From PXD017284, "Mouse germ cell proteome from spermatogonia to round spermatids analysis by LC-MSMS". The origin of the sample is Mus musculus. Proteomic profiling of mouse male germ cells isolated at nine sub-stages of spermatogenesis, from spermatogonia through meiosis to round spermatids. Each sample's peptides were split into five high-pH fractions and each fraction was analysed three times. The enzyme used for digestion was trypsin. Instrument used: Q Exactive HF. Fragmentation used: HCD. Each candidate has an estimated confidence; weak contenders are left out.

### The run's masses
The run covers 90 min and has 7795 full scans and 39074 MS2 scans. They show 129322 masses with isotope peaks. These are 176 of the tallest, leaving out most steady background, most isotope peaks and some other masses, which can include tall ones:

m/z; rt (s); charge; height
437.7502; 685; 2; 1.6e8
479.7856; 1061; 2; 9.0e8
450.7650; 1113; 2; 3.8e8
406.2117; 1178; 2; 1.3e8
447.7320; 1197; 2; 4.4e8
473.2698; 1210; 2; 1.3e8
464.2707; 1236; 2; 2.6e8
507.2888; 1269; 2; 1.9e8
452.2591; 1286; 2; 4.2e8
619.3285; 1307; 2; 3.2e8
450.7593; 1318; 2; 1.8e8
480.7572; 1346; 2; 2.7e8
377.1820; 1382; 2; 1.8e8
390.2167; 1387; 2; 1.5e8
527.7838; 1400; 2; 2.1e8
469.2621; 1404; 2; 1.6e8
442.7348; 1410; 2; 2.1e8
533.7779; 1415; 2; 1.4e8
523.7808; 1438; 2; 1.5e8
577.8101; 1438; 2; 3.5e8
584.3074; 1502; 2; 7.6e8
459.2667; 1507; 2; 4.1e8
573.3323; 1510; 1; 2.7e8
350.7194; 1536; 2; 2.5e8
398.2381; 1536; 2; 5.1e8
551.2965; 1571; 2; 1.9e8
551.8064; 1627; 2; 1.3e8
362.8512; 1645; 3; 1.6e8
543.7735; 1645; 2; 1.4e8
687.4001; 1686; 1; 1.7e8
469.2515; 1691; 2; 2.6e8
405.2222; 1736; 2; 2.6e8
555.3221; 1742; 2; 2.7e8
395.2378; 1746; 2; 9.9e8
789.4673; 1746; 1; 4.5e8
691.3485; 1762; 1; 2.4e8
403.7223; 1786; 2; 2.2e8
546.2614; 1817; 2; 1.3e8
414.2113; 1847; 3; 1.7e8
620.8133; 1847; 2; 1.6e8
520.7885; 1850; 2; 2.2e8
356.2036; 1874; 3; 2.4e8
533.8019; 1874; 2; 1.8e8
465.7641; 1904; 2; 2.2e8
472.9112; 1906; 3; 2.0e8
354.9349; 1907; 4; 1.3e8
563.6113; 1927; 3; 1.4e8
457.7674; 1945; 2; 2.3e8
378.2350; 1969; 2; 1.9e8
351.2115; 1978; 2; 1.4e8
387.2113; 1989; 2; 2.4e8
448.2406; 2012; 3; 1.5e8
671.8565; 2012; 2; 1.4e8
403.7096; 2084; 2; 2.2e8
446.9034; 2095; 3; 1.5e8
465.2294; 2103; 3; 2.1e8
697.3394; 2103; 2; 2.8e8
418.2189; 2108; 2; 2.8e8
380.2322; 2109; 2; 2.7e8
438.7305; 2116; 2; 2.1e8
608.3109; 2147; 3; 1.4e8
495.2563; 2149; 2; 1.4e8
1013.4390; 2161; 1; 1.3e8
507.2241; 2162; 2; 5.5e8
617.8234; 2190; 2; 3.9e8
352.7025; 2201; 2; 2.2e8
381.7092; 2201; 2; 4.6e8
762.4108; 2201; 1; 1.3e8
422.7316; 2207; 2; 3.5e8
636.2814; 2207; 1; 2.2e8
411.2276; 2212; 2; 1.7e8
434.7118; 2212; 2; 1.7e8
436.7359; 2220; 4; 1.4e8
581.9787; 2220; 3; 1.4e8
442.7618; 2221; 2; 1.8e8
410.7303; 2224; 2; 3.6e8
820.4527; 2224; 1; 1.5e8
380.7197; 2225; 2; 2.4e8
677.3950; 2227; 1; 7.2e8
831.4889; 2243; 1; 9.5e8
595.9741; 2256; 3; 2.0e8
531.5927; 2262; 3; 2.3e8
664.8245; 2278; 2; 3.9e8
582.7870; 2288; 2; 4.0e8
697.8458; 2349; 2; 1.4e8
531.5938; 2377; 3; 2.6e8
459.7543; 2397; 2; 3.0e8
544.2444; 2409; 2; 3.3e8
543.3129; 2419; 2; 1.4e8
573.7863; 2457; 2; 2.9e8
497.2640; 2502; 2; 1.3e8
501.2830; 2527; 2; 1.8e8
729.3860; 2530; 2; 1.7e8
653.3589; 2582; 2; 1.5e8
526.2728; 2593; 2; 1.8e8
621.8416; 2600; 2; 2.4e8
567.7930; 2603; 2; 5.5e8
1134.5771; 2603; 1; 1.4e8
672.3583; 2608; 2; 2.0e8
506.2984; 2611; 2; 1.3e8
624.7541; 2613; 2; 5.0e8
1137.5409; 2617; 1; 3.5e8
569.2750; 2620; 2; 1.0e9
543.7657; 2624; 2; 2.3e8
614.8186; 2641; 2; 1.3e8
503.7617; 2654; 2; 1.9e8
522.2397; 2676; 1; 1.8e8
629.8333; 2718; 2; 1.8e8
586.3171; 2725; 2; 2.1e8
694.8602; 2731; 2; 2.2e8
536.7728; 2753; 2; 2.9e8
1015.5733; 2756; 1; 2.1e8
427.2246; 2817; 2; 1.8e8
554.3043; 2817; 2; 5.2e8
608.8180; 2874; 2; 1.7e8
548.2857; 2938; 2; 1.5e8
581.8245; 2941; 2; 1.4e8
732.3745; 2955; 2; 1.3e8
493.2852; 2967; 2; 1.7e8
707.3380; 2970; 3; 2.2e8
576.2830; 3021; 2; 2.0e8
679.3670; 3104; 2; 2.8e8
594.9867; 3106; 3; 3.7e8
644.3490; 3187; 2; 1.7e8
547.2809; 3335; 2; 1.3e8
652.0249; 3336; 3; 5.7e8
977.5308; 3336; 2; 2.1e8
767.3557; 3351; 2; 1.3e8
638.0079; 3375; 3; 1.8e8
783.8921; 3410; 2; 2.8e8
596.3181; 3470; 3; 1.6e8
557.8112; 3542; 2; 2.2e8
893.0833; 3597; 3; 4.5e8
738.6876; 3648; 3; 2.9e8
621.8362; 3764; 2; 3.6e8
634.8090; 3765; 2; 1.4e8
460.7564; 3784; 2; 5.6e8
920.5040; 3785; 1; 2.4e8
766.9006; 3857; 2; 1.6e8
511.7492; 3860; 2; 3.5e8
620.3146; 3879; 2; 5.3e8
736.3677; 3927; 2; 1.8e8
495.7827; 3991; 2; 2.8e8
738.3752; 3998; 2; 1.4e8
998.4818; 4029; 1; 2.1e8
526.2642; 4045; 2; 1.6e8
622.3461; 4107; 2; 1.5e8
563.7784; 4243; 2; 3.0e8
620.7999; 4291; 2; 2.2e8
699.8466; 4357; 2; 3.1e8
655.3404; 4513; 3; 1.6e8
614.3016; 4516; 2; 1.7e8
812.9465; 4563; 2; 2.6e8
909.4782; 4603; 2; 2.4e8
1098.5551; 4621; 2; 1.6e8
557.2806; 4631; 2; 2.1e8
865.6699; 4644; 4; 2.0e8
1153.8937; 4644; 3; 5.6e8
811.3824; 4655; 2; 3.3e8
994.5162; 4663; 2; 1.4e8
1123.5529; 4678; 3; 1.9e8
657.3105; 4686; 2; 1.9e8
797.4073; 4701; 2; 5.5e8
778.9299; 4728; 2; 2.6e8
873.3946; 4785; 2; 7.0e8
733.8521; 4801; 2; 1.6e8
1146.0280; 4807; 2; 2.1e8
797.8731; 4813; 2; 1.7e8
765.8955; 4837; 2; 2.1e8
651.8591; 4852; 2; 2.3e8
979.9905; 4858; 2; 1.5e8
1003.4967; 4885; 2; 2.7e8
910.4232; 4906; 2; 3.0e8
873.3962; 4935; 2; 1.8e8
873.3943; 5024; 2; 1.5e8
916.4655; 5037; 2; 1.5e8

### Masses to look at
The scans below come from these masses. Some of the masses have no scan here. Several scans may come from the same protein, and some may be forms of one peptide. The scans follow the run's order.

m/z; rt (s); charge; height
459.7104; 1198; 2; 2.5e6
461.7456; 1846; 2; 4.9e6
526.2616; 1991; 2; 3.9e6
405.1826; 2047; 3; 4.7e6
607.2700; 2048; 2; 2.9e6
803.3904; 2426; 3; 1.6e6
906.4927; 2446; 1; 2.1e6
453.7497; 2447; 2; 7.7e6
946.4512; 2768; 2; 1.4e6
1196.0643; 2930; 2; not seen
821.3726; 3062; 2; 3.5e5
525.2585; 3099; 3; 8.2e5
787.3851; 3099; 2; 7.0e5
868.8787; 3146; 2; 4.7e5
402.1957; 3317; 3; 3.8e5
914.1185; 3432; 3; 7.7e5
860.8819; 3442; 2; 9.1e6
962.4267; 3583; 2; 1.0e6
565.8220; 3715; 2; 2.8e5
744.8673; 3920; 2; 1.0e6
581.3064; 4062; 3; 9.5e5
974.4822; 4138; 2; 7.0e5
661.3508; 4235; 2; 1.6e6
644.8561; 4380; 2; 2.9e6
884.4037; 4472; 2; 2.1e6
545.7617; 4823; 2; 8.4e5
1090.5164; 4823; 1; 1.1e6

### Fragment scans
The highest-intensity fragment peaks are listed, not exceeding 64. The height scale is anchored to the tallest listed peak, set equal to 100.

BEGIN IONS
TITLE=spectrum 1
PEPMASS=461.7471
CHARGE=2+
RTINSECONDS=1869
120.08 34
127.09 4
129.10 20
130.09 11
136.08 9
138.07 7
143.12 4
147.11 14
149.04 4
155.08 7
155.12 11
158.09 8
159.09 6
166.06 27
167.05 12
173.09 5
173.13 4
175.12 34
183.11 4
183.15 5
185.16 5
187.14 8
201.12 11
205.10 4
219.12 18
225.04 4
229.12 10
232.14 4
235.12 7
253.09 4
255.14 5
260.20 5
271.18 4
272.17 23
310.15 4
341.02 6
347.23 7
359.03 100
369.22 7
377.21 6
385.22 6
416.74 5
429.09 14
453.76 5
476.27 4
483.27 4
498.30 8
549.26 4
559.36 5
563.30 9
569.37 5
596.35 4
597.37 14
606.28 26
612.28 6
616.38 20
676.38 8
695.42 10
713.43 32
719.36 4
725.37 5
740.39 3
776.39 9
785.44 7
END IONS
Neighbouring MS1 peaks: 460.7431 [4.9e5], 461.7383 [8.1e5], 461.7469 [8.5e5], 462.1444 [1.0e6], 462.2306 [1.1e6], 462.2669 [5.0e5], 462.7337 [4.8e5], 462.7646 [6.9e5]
Peak annotations: 129.10 = y1-H2O, 219.12 = a2, 147.11 = y1, 130.09 = y1-NH3, 776.39 = b7, 563.30 = y5, 676.38 = y6, 347.23 = y3, 260.20 = y2, 183.11 = b2-CH4SO, 476.27 = y4
Matches:
  M[Oxidation]VLSESLK, fairly confident, 90%
From: Ribosomal RNA processing protein 1 homolog A (Rrp1, P56183)

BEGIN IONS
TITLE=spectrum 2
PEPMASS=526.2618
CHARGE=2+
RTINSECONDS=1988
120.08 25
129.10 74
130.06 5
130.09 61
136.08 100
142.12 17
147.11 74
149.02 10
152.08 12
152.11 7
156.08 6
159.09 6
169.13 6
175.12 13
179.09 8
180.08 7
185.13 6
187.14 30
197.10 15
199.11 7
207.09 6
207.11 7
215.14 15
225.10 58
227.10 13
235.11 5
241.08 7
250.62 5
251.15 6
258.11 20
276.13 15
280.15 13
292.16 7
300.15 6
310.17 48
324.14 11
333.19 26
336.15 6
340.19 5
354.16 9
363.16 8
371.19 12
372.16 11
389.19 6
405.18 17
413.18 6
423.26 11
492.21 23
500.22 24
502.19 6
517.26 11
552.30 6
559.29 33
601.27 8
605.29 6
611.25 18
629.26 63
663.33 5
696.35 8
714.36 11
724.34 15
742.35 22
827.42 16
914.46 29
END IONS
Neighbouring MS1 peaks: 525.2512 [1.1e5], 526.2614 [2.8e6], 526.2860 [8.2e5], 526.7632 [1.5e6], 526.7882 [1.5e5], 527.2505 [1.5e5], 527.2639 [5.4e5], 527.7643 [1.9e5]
Peak annotations: 136.08 = imm Y, 147.11 = y1, 129.10 = y1-H2O, 629.26 = b5, 130.09 = y1-NH3, 225.10 = b2, 310.17 = y2, 914.46 = y7, 120.08 = imm F, 500.22 = b4, 492.21 = internal SFQE, 742.35 = b6, 258.11 = internal QE, 611.25 = b5-H2O, 405.18 = internal FQE, 827.42 = y6, 724.34 = b6-H2O, 276.13 = internal FQ, 197.10 = a2, 371.19 = internal QEL, 423.26 = y3, 372.16 = b3, 714.36 = a6, 517.26 = precursor-H2O^2+, 354.16 = b3-H2O, 601.27 = a5, 363.16 = b6-NH3^2+, 207.11 = internal SF-CO, 292.16 = y2-H2O, 552.30 = y4, 207.09 = b2-H2O, 235.11 = internal SF, 250.62 = b4^2+, 663.33 = y5-NH3
Matches:
  HSFQELYK, confident, 99%
From: Protein TASOR 2 (Tasor2, Q5DTT3)

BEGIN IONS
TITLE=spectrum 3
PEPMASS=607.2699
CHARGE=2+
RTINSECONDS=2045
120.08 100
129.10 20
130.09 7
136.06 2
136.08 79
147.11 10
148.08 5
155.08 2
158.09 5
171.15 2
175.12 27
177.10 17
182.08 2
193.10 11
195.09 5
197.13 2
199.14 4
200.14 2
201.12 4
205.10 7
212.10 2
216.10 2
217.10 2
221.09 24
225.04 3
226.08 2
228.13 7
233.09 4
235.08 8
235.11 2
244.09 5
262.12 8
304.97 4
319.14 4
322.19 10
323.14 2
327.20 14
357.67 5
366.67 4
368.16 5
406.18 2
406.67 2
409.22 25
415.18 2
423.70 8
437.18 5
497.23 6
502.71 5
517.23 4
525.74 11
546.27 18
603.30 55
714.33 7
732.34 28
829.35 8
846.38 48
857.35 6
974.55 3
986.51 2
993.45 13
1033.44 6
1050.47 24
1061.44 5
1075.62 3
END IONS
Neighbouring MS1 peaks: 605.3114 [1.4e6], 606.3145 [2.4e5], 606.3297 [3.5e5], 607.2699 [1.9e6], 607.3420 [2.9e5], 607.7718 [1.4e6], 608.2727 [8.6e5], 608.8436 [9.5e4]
Peak annotations: 120.08 = imm F, 136.08 = imm Y, 603.30 = y5, 846.38 = y7, 732.34 = y6, 175.12 = y1, 409.22 = y3, 1050.47 = y9, 221.09 = b2, 546.27 = y4, 177.10 = internal GF-CO, 993.45 = y8, 193.10 = a2, 525.74 = y9^2+, 322.19 = y2, 262.12 = internal FN, 829.35 = y7-NH3, 423.70 = y7^2+, 714.33 = y6-H2O, 205.10 = internal GF, 1033.44 = y9-NH3, 497.23 = y8^2+, 195.09 = internal GH, 158.09 = y1-NH3, 368.16 = b3, 357.67 = y6-H2O^2+, 244.09 = internal NE, 319.14 = internal GFN, 366.67 = y6^2+, 517.23 = y9-NH3^2+, 226.08 = internal NE-H2O, 415.18 = y7-NH3^2+, 217.10 = internal SF-H2O, 235.11 = internal SF, 216.10 = internal NE-CO
Matches:
  YGFNEGHSFR, confident, 99%
From: Large ribosomal subunit protein uL15m (Mrpl15, Q9CPR5)

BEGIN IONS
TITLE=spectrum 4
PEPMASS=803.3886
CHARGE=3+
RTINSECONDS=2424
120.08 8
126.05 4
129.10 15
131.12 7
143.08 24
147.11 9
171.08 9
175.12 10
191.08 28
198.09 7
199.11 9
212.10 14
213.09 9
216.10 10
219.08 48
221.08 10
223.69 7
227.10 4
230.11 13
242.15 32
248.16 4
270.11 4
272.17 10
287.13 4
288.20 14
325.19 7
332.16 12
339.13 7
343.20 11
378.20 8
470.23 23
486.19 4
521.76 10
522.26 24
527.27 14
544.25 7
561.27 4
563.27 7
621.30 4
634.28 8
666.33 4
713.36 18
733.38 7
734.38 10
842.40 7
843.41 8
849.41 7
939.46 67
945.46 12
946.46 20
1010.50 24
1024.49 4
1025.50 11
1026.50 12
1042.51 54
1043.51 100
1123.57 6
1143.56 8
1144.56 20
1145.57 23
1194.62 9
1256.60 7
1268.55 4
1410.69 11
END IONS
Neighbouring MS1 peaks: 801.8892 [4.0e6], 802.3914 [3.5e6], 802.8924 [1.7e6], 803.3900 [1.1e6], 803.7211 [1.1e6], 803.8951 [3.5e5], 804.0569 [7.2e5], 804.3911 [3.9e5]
Peak annotations: 939.46 = y8, 1010.50 = y9, 470.23 = y8^2+, 713.36 = y6, 527.27 = y4, 1410.69 = y13, 216.10 = b2, 175.12 = y1, 1194.62 = y11, 120.08 = imm F, 634.28 = b13-H2O^2+, 843.41 = y7 M+1, 842.40 = y7, 198.09 = b2-H2O, 1123.57 = y10, 1268.55 = b13-NH3, 270.11 = b3-NH3, 621.30 = internal PVHSEA, 287.13 = b3
Matches:
  QSASFGSPVHSEALAPESVSHQR, confident, 99%
From: MKIAA4127 protein (Bltp3a, Q570Z6)
Probable second peptide in the scan: SMLQTPPDQNLSGSK/2 at m/z 801.89, with 147.11 = y1, 219.08 = b2, 332.16 = b3, 378.20 = y4, 561.27 = b5, 733.38 = y7, 945.46 = y9, 1042.51 = y10, 1143.56 = y11

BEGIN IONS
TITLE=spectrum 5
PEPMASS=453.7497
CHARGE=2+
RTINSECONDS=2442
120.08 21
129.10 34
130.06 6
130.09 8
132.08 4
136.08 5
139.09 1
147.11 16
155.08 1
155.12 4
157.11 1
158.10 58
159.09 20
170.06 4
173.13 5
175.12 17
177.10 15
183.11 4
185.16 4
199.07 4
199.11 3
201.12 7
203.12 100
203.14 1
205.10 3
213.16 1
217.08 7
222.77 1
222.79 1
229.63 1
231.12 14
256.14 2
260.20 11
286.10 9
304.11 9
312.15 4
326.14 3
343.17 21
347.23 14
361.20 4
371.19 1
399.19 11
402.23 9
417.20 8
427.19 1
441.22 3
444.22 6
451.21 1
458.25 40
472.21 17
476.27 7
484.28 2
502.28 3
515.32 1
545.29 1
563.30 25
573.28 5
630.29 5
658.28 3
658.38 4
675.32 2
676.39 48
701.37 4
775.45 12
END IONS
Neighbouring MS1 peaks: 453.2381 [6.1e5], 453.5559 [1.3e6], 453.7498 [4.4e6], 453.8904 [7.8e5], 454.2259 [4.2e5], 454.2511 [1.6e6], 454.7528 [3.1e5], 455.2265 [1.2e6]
Against scan 1, the neutral mass is about 15.99 Da lighter. Recurring here: scan 1's y1, y2, y3, y4, y5 and y6.
Peak annotations: 203.12 = a2, 676.39 = y6, 129.10 = y1-H2O, 563.30 = y5, 147.11 = y1, 347.23 = y3, 231.12 = b2, 775.45 = y7, 260.20 = y2, 304.11 = internal SES, 286.10 = internal SES-H2O, 130.09 = y1-NH3, 417.20 = internal LSES, 476.27 = y4, 658.38 = y6-H2O, 545.29 = y5-H2O
Matches:
  MVLSESLK, confident, 99%
From: Ribosomal RNA processing protein 1 homolog A (Rrp1, P56183)
Probable second peptide in the scan: RADEWKDPWR/3 at m/z 453.56, with 175.12 = y1, 343.17 = b3, 361.20 = y2, 458.25 = y3, 472.21 = b4, 573.28 = y4, 701.37 = y5

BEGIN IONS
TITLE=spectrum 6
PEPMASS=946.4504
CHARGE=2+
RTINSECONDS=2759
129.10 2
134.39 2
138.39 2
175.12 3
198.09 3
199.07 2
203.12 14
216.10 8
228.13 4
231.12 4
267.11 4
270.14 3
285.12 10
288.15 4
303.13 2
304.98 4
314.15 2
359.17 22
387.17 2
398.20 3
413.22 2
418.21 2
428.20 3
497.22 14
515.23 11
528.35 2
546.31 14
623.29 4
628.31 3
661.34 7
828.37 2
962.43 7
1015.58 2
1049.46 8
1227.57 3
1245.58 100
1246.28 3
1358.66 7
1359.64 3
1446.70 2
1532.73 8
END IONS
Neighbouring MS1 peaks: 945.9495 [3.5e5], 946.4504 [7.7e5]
Peak annotations: 1245.58 = y11, 359.17 = b3, 546.31 = y4, 203.12 = a2, 515.23 = b5-H2O, 285.12 = internal QSS-H2O, 1049.46 = y9, 216.10 = internal QS, 1532.73 = y14, 1358.66 = y12, 962.43 = y8, 661.34 = y5, 288.15 = internal SSI, 623.29 = y11^2+, 228.13 = internal VQ, 231.12 = b2, 175.12 = y1, 270.14 = internal SSI-H2O, 628.31 = b6-H2O, 198.09 = internal QS-H2O, 428.20 = b4-H2O, 1227.57 = y11-H2O, 418.21 = y3, 303.13 = internal QSS
Matches:
  MVQSSIPVSGEDDKWGR at M+1, confident, 99%
From: Girdin (Ccdc88a, Q5SNZ0)

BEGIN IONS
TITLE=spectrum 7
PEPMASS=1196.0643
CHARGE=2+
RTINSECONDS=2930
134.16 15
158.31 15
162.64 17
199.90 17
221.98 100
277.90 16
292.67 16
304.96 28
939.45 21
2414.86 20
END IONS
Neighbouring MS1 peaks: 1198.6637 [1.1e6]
Peak annotations: 939.45 = y8
Matches:
  [Gln->pyro-Glu]-QSASFGSPVHSEALAPESVSHQR, tentative, 60%
From: MKIAA4127 protein (Bltp3a, Q570Z6), if the peptide is right

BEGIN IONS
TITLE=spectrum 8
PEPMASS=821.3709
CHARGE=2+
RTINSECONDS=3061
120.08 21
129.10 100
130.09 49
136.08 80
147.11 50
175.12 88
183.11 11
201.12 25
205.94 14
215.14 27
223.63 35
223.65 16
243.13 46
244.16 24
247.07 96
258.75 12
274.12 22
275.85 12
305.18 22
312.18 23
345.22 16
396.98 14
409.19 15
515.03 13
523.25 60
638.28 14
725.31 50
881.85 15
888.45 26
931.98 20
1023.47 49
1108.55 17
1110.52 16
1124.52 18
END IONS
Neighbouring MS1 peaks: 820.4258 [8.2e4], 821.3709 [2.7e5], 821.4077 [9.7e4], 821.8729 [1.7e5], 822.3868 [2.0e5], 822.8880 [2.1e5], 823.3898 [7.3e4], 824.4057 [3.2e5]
Peak annotations: 129.10 = y1-H2O, 247.07 = b2, 523.25 = y5, 725.31 = y7, 147.11 = y1, 130.09 = y1-NH3, 1023.47 = y10, 201.12 = y2-NH3, 305.18 = y3, 1124.52 = y11, 638.28 = y6
Matches:
  MDLSATGLQSN[Deamidated]SMSAK, confident, 99%
From: Protein TASOR 2 (Tasor2, Q5DTT3)

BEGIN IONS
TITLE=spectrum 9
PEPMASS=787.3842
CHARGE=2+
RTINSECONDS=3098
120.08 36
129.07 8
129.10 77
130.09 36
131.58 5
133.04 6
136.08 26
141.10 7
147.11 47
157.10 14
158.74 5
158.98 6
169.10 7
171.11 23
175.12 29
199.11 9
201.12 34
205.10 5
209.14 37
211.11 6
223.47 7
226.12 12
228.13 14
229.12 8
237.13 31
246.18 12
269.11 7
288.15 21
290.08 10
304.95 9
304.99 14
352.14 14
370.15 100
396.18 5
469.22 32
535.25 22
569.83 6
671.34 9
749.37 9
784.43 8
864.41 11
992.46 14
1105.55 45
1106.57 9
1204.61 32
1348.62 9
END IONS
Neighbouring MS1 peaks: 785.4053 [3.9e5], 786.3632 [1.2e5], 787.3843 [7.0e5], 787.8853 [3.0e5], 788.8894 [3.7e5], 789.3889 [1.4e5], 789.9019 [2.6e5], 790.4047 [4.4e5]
Peak annotations: 370.15 = b3, 129.10 = y1-H2O, 147.11 = y1, 1105.55 = y9, 209.14 = internal HV-CO, 130.09 = y1-NH3, 201.12 = internal EV-CO, 469.22 = b4, 1204.61 = y10, 237.13 = internal HV, 535.25 = y4, 992.46 = y8, 352.14 = b3-H2O, 246.18 = y2, 864.41 = y7, 290.08 = internal C[Carbamidomethyl]E, 671.34 = y11^2+, 749.37 = y6, 229.12 = internal EV, 269.11 = internal MH, 211.11 = internal EV-H2O, 133.04 = imm C(cam), 205.10 = a2
Matches:
  TMHVLQDTIC[Carbamidomethyl]EVK, confident, 99%
From: Protein TASOR 2 (Tasor2, Q5DTT3)

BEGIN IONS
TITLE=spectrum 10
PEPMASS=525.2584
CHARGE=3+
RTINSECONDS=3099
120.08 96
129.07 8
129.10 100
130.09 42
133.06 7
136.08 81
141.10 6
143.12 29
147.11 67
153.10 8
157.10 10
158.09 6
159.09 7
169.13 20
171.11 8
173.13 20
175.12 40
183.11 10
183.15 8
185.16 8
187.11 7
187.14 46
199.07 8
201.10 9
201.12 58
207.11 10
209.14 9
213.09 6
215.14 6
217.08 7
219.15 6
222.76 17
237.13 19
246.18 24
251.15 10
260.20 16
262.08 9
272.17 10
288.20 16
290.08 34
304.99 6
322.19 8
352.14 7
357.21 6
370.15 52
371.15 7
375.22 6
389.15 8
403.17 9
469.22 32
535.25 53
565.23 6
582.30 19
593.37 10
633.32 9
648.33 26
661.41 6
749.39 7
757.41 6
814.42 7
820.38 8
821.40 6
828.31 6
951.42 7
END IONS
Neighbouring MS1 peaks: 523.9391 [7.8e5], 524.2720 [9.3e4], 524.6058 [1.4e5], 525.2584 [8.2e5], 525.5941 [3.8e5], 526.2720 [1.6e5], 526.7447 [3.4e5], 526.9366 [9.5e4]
The same neutral mass as scan 9, at another charge and at about the same time. The peaks in common include scan 9's b3, b4, y1, y2 and y4.
Peak annotations: 129.10 = y1-H2O, 147.11 = y1, 535.25 = y4, 370.15 = b3, 130.09 = y1-NH3, 469.22 = b4, 648.33 = y5, 246.18 = y2, 582.30 = b5, 403.17 = internal IC[Carbamidomethyl]E, 389.15 = internal C[Carbamidomethyl]EV, 749.39 = y6, 352.14 = b3-H2O, 357.21 = y3-H2O, 375.22 = y3
Matches:
  TMHVLQDTIC[Carbamidomethyl]EVK, confident, 99%
From: Protein TASOR 2 (Tasor2, Q5DTT3)

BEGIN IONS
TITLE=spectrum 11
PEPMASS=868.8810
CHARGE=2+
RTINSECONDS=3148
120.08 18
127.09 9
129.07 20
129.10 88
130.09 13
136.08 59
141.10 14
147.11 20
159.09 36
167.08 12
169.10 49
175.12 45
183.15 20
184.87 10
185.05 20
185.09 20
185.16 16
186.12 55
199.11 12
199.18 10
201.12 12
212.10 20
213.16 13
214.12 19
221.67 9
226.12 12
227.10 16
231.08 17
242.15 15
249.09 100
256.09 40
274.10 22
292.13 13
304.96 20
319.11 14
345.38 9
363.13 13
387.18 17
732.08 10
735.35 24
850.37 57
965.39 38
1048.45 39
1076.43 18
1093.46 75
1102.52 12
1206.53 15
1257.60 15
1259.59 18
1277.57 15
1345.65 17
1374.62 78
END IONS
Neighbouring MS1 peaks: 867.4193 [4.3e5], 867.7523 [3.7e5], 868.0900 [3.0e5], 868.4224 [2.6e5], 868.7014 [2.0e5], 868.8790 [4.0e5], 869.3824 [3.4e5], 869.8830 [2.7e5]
Peak annotations: 249.09 = b2, 1374.62 = y11, 1093.46 = y8, 136.08 = imm Y, 850.37 = y6, 169.10 = internal PA, 175.12 = y1, 965.39 = y7, 735.35 = y5, 212.10 = internal NP, 185.09 = b2-CH4SO, 120.08 = imm F, 1076.43 = y8-NH3, 1259.59 = y10-H2O, 231.08 = b2-H2O, 1277.57 = y10, 242.15 = internal IQ, 1206.53 = y9, 141.10 = internal PA-CO, 363.13 = b3
Matches:
  M[Oxidation]TNPAIQN[Deamidated]DFSYYR, confident, 99%
From: CYFIP-related Rac1 interactor B (Cyrib, Q921M7)

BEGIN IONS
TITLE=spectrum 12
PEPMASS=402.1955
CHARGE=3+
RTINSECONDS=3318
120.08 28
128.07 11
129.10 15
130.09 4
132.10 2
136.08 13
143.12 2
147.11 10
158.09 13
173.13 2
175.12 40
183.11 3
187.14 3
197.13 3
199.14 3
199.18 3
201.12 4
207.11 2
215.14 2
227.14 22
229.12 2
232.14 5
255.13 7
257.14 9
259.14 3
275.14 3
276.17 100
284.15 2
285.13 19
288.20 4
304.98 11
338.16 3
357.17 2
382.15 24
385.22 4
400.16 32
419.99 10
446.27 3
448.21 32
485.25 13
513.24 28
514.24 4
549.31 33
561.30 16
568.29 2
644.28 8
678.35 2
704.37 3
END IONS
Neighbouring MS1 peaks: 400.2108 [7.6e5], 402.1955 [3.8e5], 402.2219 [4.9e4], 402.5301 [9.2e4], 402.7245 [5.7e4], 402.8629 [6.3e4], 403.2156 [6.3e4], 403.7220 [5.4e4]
Peak annotations: 276.17 = y2, 175.12 = y1, 400.16 = b3, 448.21 = y4, 120.08 = imm F, 513.24 = b4, 382.15 = b3-H2O, 285.13 = b2, 561.30 = y5, 158.09 = y1-NH3, 485.25 = a4, 257.14 = a2, 644.28 = b5, 201.12 = internal DL-CO, 259.14 = y2-NH3, 338.16 = y6-NH3^2+, 229.12 = internal DL
Matches:
  HFDLMIGDTR, confident, 99%
From: Transcription elongation factor, mitochondrial (Tefm, Q5SSK3)

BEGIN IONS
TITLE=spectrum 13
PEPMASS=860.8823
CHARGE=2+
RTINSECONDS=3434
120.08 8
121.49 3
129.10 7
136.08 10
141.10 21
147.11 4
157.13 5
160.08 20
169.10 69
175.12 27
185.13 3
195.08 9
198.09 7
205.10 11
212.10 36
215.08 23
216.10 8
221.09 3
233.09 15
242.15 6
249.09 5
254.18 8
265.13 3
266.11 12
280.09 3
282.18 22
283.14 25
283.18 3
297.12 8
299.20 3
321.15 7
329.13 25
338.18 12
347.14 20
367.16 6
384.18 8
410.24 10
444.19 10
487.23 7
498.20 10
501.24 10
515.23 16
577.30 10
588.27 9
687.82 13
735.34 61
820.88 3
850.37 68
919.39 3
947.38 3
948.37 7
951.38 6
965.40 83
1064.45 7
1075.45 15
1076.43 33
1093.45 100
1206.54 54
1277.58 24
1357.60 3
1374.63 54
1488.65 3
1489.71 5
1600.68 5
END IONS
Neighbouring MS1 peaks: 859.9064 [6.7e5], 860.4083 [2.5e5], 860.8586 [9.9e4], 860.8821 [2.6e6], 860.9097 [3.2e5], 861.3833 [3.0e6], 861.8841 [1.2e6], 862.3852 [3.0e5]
Compared with scan 11, the neutral mass is about 16.00 Da lighter. Recurring here: that scan's y1, y5, y6, y7, y8, y9, y10 and y11. Moved by the same mass: that scan's b2 to 233.09, b3 to 347.14.
Peak annotations: 1093.45 = y8, 965.40 = y7, 169.10 = internal PA, 850.37 = y6, 735.34 = y5, 1206.54 = y9, 1374.63 = y11, 212.10 = internal NP, 1076.43 = y8-NH3, 175.12 = y1, 283.14 = internal NPA, 329.13 = b3-H2O, 1277.58 = y10, 215.08 = b2-H2O, 282.18 = internal PAI, 141.10 = internal PA-CO, 347.14 = b3, 515.23 = b5, 233.09 = b2, 1075.45 = y8-H2O, 687.82 = y11^2+, 338.18 = y2, 205.10 = a2, 444.19 = b4, 136.08 = imm Y, 410.24 = internal PAIQ, 498.20 = b5-NH3, 501.24 = y3, 588.27 = y4, 216.10 = internal TN, 120.08 = imm F, 384.18 = internal TNPA, 321.15 = y2-NH3, 948.37 = y7-NH3, 198.09 = internal TN-H2O, 487.23 = a5, 242.15 = internal IQ, 157.13 = internal AI-CO, 947.38 = y7-H2O, 185.13 = internal AI, 1357.60 = y11-NH3
Matches:
  MTNPAIQN[Deamidated]DFSYYR, confident, 99%
From: CYFIP-related Rac1 interactor B (Cyrib, Q921M7)

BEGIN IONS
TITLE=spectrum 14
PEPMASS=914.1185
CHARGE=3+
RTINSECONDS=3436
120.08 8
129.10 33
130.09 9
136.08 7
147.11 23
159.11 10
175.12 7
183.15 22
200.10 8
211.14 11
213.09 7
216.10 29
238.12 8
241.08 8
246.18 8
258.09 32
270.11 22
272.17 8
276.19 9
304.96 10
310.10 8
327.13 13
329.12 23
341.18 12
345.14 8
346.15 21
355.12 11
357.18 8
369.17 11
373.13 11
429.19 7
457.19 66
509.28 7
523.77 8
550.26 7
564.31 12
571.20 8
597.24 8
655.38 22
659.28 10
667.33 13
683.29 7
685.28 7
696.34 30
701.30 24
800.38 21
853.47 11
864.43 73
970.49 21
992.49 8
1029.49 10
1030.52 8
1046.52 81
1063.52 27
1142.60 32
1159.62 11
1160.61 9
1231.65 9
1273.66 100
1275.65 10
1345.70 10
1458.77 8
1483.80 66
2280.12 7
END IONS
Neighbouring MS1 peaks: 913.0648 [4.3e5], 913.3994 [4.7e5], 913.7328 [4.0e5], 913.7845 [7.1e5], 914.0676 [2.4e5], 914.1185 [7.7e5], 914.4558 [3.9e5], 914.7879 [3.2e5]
Peak annotations: 1273.66 = y12, 864.43 = y8, 1483.80 = y14, 457.19 = internal PC[Carbamidomethyl]AQ, 258.09 = internal PC[Carbamidomethyl], 696.34 = y6, 216.10 = b2, 1063.52 = y10, 701.30 = b6, 329.12 = internal PC[Carbamidomethyl]A, 183.15 = internal PL-CO, 800.38 = b7, 970.49 = y18^2+, 327.13 = b3-H2O, 667.33 = internal PC[Carbamidomethyl]AQPL, 355.12 = internal EEN-H2O, 211.14 = internal PL, 373.13 = internal EEN, 571.20 = b5-NH3, 345.14 = b3, 357.18 = internal ENL, 200.10 = internal AQ, 992.49 = y9, 175.12 = y1, 683.29 = b6-H2O
Matches:
  SQEENLVPC[Carbamidomethyl]AQPLPIAQPAPHSEAR at M+1, fairly confident, 90%
From: Protein TASOR 2 (Tasor2, Q5DTT3)

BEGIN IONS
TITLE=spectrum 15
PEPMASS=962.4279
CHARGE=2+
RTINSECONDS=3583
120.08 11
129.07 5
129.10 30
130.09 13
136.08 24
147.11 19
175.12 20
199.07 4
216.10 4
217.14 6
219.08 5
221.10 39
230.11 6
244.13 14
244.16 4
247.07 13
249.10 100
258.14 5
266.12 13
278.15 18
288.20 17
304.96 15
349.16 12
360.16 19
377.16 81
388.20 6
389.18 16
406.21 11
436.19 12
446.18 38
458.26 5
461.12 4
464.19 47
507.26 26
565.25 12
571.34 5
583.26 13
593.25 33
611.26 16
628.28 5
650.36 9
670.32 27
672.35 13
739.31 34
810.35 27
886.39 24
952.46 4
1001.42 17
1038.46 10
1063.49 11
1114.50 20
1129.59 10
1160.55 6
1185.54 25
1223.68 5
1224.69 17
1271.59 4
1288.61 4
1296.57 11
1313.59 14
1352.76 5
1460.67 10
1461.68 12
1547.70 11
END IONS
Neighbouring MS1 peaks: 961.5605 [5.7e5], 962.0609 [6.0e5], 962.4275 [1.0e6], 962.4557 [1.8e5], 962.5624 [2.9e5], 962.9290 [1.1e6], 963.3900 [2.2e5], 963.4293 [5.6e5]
Peak annotations: 249.10 = b2, 377.16 = b3, 464.19 = b4, 221.10 = a2, 446.18 = b4-H2O, 739.31 = b6, 593.25 = b5-H2O, 129.10 = y1-H2O, 670.32 = y5, 810.35 = b7, 507.26 = y4, 1185.54 = y10, 136.08 = imm Y, 886.39 = y7, 1114.50 = y9, 147.11 = y1, 278.15 = y2, 1001.42 = y8, 389.18 = y3-NH3, 611.26 = b5, 1313.59 = y11, 130.09 = y1-NH3, 583.26 = a5, 266.12 = internal HQ, 349.16 = a3, 436.19 = a4, 1296.57 = y11-NH3, 120.08 = imm F, 406.21 = y3, 1547.70 = y13, 1038.46 = b9, 1460.67 = y12, 230.11 = internal TQ, 388.20 = y3-H2O, 216.10 = internal QS
Matches:
  [Gln->pyro-Glu]-QHQSFQALDSEYTQMK, confident, 99%
From: LEK1 (Cenpf, Q155P7)

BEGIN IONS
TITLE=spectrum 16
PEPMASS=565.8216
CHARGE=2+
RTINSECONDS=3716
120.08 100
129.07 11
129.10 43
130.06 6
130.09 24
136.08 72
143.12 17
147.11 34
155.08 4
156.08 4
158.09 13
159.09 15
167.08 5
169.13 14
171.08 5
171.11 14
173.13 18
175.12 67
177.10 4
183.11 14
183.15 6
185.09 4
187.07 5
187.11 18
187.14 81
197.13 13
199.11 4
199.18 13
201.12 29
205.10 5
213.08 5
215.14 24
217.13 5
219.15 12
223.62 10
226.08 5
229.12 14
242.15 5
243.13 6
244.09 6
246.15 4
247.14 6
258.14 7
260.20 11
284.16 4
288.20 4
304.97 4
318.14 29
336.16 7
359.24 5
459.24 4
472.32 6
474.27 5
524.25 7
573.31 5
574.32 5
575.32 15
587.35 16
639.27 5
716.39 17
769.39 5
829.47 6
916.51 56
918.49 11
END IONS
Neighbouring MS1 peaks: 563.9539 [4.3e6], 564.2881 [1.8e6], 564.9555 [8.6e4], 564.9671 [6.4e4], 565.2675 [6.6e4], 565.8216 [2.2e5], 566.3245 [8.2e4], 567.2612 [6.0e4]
Peak annotations: 187.14 = a2, 175.12 = y1, 916.51 = y8, 215.14 = b2, 716.39 = y6, 587.35 = y5, 158.09 = y1-NH3, 197.13 = b2-H2O, 829.47 = y7, 474.27 = y4, 284.16 = b3-H2O, 246.15 = y2
Matches:
  TLSLELEVAR, confident, 99%
From: LEK1 (Cenpf, Q155P7)

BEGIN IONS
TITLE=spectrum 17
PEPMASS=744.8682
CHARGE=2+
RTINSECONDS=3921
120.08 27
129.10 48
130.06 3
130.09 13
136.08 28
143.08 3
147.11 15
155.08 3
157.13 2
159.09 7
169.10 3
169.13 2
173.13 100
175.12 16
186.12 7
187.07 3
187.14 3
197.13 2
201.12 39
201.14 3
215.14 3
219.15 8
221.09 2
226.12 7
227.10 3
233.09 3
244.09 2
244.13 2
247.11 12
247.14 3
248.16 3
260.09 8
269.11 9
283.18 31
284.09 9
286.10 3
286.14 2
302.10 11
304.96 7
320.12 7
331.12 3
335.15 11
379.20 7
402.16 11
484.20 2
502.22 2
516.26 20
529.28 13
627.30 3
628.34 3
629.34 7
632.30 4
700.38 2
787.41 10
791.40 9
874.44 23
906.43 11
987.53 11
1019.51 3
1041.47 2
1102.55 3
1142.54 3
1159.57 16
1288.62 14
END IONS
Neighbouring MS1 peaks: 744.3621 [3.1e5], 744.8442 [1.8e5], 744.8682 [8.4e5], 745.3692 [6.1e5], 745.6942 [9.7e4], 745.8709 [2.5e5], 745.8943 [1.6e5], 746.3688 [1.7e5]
Peak annotations: 173.13 = a2, 129.10 = y1-H2O, 201.12 = b2, 874.44 = y8, 516.26 = y4, 1159.57 = y11, 147.11 = y1, 1288.62 = y12, 130.09 = y1-NH3, 302.10 = internal EGD, 987.53 = y9, 787.41 = y7, 269.11 = internal HM, 284.09 = internal EGD-H2O, 379.20 = y3, 629.34 = y5, 1142.54 = y11-NH3, 248.16 = y2, 1102.55 = y10, 233.09 = internal MT, 187.07 = internal EG, 700.38 = y6, 484.20 = b5-H2O, 502.22 = b5, 286.14 = internal GDL
Matches:
  SIEGDLSSAIHMTK, confident, 99%
From: MKIAA4127 protein (Bltp3a, Q570Z6)

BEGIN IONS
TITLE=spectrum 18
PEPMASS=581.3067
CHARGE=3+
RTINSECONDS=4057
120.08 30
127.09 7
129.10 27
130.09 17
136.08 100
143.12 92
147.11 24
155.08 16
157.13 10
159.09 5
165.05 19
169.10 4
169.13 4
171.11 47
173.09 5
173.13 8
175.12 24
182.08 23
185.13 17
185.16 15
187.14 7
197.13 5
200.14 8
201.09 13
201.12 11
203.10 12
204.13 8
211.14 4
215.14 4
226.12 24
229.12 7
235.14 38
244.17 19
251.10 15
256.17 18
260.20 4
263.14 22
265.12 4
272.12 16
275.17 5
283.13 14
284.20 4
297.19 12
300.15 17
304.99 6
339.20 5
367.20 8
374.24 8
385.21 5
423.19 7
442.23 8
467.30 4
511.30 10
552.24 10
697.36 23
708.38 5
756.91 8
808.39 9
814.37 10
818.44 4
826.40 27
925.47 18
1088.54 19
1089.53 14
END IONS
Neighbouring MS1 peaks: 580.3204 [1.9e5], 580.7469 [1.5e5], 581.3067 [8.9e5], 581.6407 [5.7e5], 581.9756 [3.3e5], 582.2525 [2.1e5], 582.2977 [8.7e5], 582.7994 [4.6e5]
Peak annotations: none made
Matches: none found

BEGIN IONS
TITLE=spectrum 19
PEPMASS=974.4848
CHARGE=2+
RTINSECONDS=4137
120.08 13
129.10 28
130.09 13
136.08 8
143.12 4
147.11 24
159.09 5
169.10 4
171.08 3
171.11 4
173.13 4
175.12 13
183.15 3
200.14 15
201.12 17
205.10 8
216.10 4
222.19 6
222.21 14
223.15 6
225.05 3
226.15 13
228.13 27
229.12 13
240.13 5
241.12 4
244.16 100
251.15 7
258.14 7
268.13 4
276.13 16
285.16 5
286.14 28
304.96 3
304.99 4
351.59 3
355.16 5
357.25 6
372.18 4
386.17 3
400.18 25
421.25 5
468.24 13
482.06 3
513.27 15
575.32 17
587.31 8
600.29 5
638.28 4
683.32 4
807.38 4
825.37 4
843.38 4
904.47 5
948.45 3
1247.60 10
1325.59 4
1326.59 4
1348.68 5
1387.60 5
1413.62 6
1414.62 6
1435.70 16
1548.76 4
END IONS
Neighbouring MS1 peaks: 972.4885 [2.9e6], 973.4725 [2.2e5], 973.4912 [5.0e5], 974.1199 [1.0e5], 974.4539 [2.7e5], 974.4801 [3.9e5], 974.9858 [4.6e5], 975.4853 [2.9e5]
Peak annotations: 244.16 = y2, 129.10 = y1-H2O, 286.14 = b3, 228.13 = internal LN, 400.18 = b4, 147.11 = y1, 575.32 = y5, 201.12 = internal LS, 1435.70 = y13, 513.27 = b5, 200.14 = internal LN-CO, 226.15 = y2-H2O, 130.09 = y1-NH3, 1247.60 = y11, 258.14 = a3, 357.25 = y3, 600.29 = b6, 904.47 = y8, 285.16 = internal GLN, 1348.68 = y12, 216.10 = internal SQ, 143.12 = internal GL-CO, 1548.76 = y14, 173.13 = internal LS-CO, 268.13 = b3-H2O, 171.11 = internal GL, 386.17 = internal QQE
Matches:
  DGLNLSTSQQESISMIPK, confident, 99%
From: Protein TASOR 2 (Tasor2, Q5DTT3)

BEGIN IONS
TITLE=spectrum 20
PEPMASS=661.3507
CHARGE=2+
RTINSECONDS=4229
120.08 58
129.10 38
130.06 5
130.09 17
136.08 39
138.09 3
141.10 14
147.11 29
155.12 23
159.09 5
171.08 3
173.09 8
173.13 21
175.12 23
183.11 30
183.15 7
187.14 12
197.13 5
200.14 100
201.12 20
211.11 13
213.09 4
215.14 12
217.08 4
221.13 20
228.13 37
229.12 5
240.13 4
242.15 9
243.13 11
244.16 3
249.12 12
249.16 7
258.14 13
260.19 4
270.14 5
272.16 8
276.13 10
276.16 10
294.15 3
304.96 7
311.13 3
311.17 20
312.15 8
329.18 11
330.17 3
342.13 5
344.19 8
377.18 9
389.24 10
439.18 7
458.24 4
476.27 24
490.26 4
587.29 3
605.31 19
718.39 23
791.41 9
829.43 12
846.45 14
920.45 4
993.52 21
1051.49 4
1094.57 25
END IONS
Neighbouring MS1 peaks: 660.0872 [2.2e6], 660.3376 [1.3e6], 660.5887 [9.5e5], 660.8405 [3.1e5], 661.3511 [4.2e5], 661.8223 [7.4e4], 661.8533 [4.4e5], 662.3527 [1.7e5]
Peak annotations: 200.14 = a2, 120.08 = imm F, 129.10 = y1-H2O, 228.13 = b2, 183.11 = internal SL-H2O, 147.11 = y1, 1094.57 = y9, 476.27 = y4, 718.39 = y6, 173.13 = internal SL-CO, 993.52 = y8, 311.17 = b3-H2O, 201.12 = internal SL, 221.13 = internal TF-CO, 605.31 = y5, 130.09 = y1-NH3, 258.14 = y2-H2O, 211.11 = b2-NH3, 187.14 = internal LT-CO, 249.12 = internal TF, 215.14 = internal LT, 829.43 = y7-NH3, 329.18 = b3, 243.13 = internal LE, 276.13 = internal FQ, 389.24 = y3, 276.16 = y2, 242.15 = internal QL, 377.18 = internal TFQ, 312.15 = b3-NH3, 197.13 = internal LT-H2O, 490.26 = internal LTFQ, 217.08 = internal ES, 458.24 = b4-H2O, 587.29 = y5-H2O, 330.17 = internal LES
Matches:
  NLTFQLESLEK, confident, 99%
From: Girdin (Ccdc88a, Q5SNZ0)

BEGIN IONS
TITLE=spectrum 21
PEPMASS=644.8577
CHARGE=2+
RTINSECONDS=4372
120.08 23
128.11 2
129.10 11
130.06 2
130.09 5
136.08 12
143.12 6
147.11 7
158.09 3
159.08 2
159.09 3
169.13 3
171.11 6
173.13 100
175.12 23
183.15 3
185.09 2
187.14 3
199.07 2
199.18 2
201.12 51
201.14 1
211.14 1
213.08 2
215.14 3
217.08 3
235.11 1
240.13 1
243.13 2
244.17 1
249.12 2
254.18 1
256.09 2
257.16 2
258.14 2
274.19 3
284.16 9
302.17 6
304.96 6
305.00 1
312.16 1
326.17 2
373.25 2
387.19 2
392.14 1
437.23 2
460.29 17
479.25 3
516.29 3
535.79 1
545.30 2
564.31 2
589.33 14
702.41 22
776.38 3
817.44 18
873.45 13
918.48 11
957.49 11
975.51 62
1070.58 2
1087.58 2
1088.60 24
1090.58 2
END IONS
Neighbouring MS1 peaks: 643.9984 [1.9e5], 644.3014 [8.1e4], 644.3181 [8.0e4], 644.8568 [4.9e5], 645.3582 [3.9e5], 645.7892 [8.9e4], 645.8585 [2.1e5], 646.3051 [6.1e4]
Peak annotations: 173.13 = a2, 975.51 = y9, 201.12 = b2, 1088.60 = y10, 175.12 = y1, 702.41 = y6, 817.44 = y7, 460.29 = y4, 589.33 = y5, 957.49 = y9-H2O, 918.48 = y8, 143.12 = internal LG-CO, 171.11 = internal LG, 158.09 = y1-NH3, 479.25 = y9-H2O^2+, 215.14 = internal LE-CO, 217.08 = internal TD, 274.19 = y2, 159.08 = internal GT, 243.13 = internal LE, 373.25 = y3, 1070.58 = y10-H2O, 257.16 = y2-NH3, 199.07 = internal TD-H2O, 387.19 = internal LGTD, 535.79 = y10-H2O^2+
Matches:
  SLLGTDLESVVR, confident, 99%
From: LEK1 (Cenpf, Q155P7)

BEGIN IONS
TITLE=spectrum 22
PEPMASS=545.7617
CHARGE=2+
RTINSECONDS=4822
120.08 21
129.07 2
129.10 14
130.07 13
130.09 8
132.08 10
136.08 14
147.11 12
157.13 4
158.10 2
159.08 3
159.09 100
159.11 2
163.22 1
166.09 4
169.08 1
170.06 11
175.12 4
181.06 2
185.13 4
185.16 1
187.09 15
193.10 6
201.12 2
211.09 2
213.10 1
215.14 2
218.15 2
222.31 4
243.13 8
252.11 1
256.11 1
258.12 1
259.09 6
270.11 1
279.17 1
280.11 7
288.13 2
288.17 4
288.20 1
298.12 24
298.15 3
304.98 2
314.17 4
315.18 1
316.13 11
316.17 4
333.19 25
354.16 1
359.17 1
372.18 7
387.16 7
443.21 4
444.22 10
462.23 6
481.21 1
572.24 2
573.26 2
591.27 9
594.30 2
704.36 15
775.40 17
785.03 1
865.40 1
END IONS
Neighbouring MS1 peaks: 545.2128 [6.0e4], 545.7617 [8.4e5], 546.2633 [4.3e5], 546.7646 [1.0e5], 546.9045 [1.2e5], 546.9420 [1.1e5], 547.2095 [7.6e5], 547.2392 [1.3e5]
Peak annotations: 159.09 = imm W, 333.19 = y2, 298.12 = b2-H2O, 775.40 = y6, 704.36 = y5, 129.10 = y1-H2O, 147.11 = y1, 316.13 = b2, 444.22 = y3-H2O, 591.27 = y4, 130.09 = y1-NH3, 243.13 = internal LE, 372.18 = internal LEE, 387.16 = b3, 462.23 = y3, 259.09 = internal EE, 185.13 = internal AL, 157.13 = internal AL-CO, 316.17 = y2-NH3, 314.17 = internal ALE, 443.21 = internal ALEE, 573.26 = y4-H2O, 288.13 = a2, 215.14 = internal LE-CO, 359.17 = a3, 354.16 = internal LEE-H2O, 258.12 = internal WA, 315.18 = y2-H2O
Matches:
  [Acetyl]-SWALEEWK, confident, 99%
From: LEK1 (Cenpf, Q155P7)

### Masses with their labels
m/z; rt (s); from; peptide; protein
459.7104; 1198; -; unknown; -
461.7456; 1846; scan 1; M[Oxidation]VLSESLK; Rrp1
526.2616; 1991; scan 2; HSFQELYK; Tasor2
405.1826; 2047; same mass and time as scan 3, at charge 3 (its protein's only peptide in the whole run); YGFNEGHSFR; Mrpl15 (rests on one peptide)
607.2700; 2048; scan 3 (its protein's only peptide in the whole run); YGFNEGHSFR; Mrpl15 (rests on one peptide)
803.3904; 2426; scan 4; QSASFGSPVHSEALAPESVSHQR; Bltp3a
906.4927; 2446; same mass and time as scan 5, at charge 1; MVLSESLK; Rrp1
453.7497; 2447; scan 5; MVLSESLK; Rrp1
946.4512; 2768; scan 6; MVQSSIPVSGEDDKWGR at M+1; Ccdc88a
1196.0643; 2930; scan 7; [Gln->pyro-Glu]-QSASFGSPVHSEALAPESVSHQR (uncertain); Bltp3a, if the peptide is right
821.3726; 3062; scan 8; MDLSATGLQSN[Deamidated]SMSAK; Tasor2
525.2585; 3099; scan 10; TMHVLQDTIC[Carbamidomethyl]EVK; Tasor2
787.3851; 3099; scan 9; TMHVLQDTIC[Carbamidomethyl]EVK; Tasor2
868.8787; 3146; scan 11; M[Oxidation]TNPAIQN[Deamidated]DFSYYR; Cyrib
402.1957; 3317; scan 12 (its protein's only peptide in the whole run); HFDLMIGDTR; Tefm (rests on one peptide)
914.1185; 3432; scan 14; SQEENLVPC[Carbamidomethyl]AQPLPIAQPAPHSEAR at M+1; Tasor2
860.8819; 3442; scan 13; MTNPAIQN[Deamidated]DFSYYR; Cyrib
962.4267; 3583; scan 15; [Gln->pyro-Glu]-QHQSFQALDSEYTQMK; Cenpf
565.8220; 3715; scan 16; TLSLELEVAR; Cenpf
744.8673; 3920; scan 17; SIEGDLSSAIHMTK; Bltp3a
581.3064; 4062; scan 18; unknown; -
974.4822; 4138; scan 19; DGLNLSTSQQESISMIPK; Tasor2
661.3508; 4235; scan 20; NLTFQLESLEK; Ccdc88a
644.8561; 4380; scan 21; SLLGTDLESVVR; Cenpf
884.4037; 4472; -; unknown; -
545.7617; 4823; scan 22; [Acetyl]-SWALEEWK; Cenpf
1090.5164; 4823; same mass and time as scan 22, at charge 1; [Acetyl]-SWALEEWK; Cenpf

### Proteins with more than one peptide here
- Scans 2, 8, 9, 10, 14 and 19: 5 peptides of Protein TASOR 2 (Tasor2, Q5DTT3). These scans cover residues 208-215, 497-514, 609-633, 1672-1687 and 1692-1704 of its 2382 residues.
- Scans 4 and 17: 2 peptides of MKIAA4127 protein (Bltp3a, Q570Z6). These scans cover residues 824-846 and 1086-1099 of its 1510 residues. Scan 7 may belong here too.
- Scans 6 and 20: 2 peptides of Girdin (Ccdc88a, Q5SNZ0). These scans cover residues 684-694 and 1016-1032 of its 1873 residues.
- Scans 15, 16, 21 and 22: 4 peptides of LEK1 (Cenpf, Q155P7). These scans cover residues 2-9, 396-411, 1634-1643 and 1655-1666 of its 2997 residues.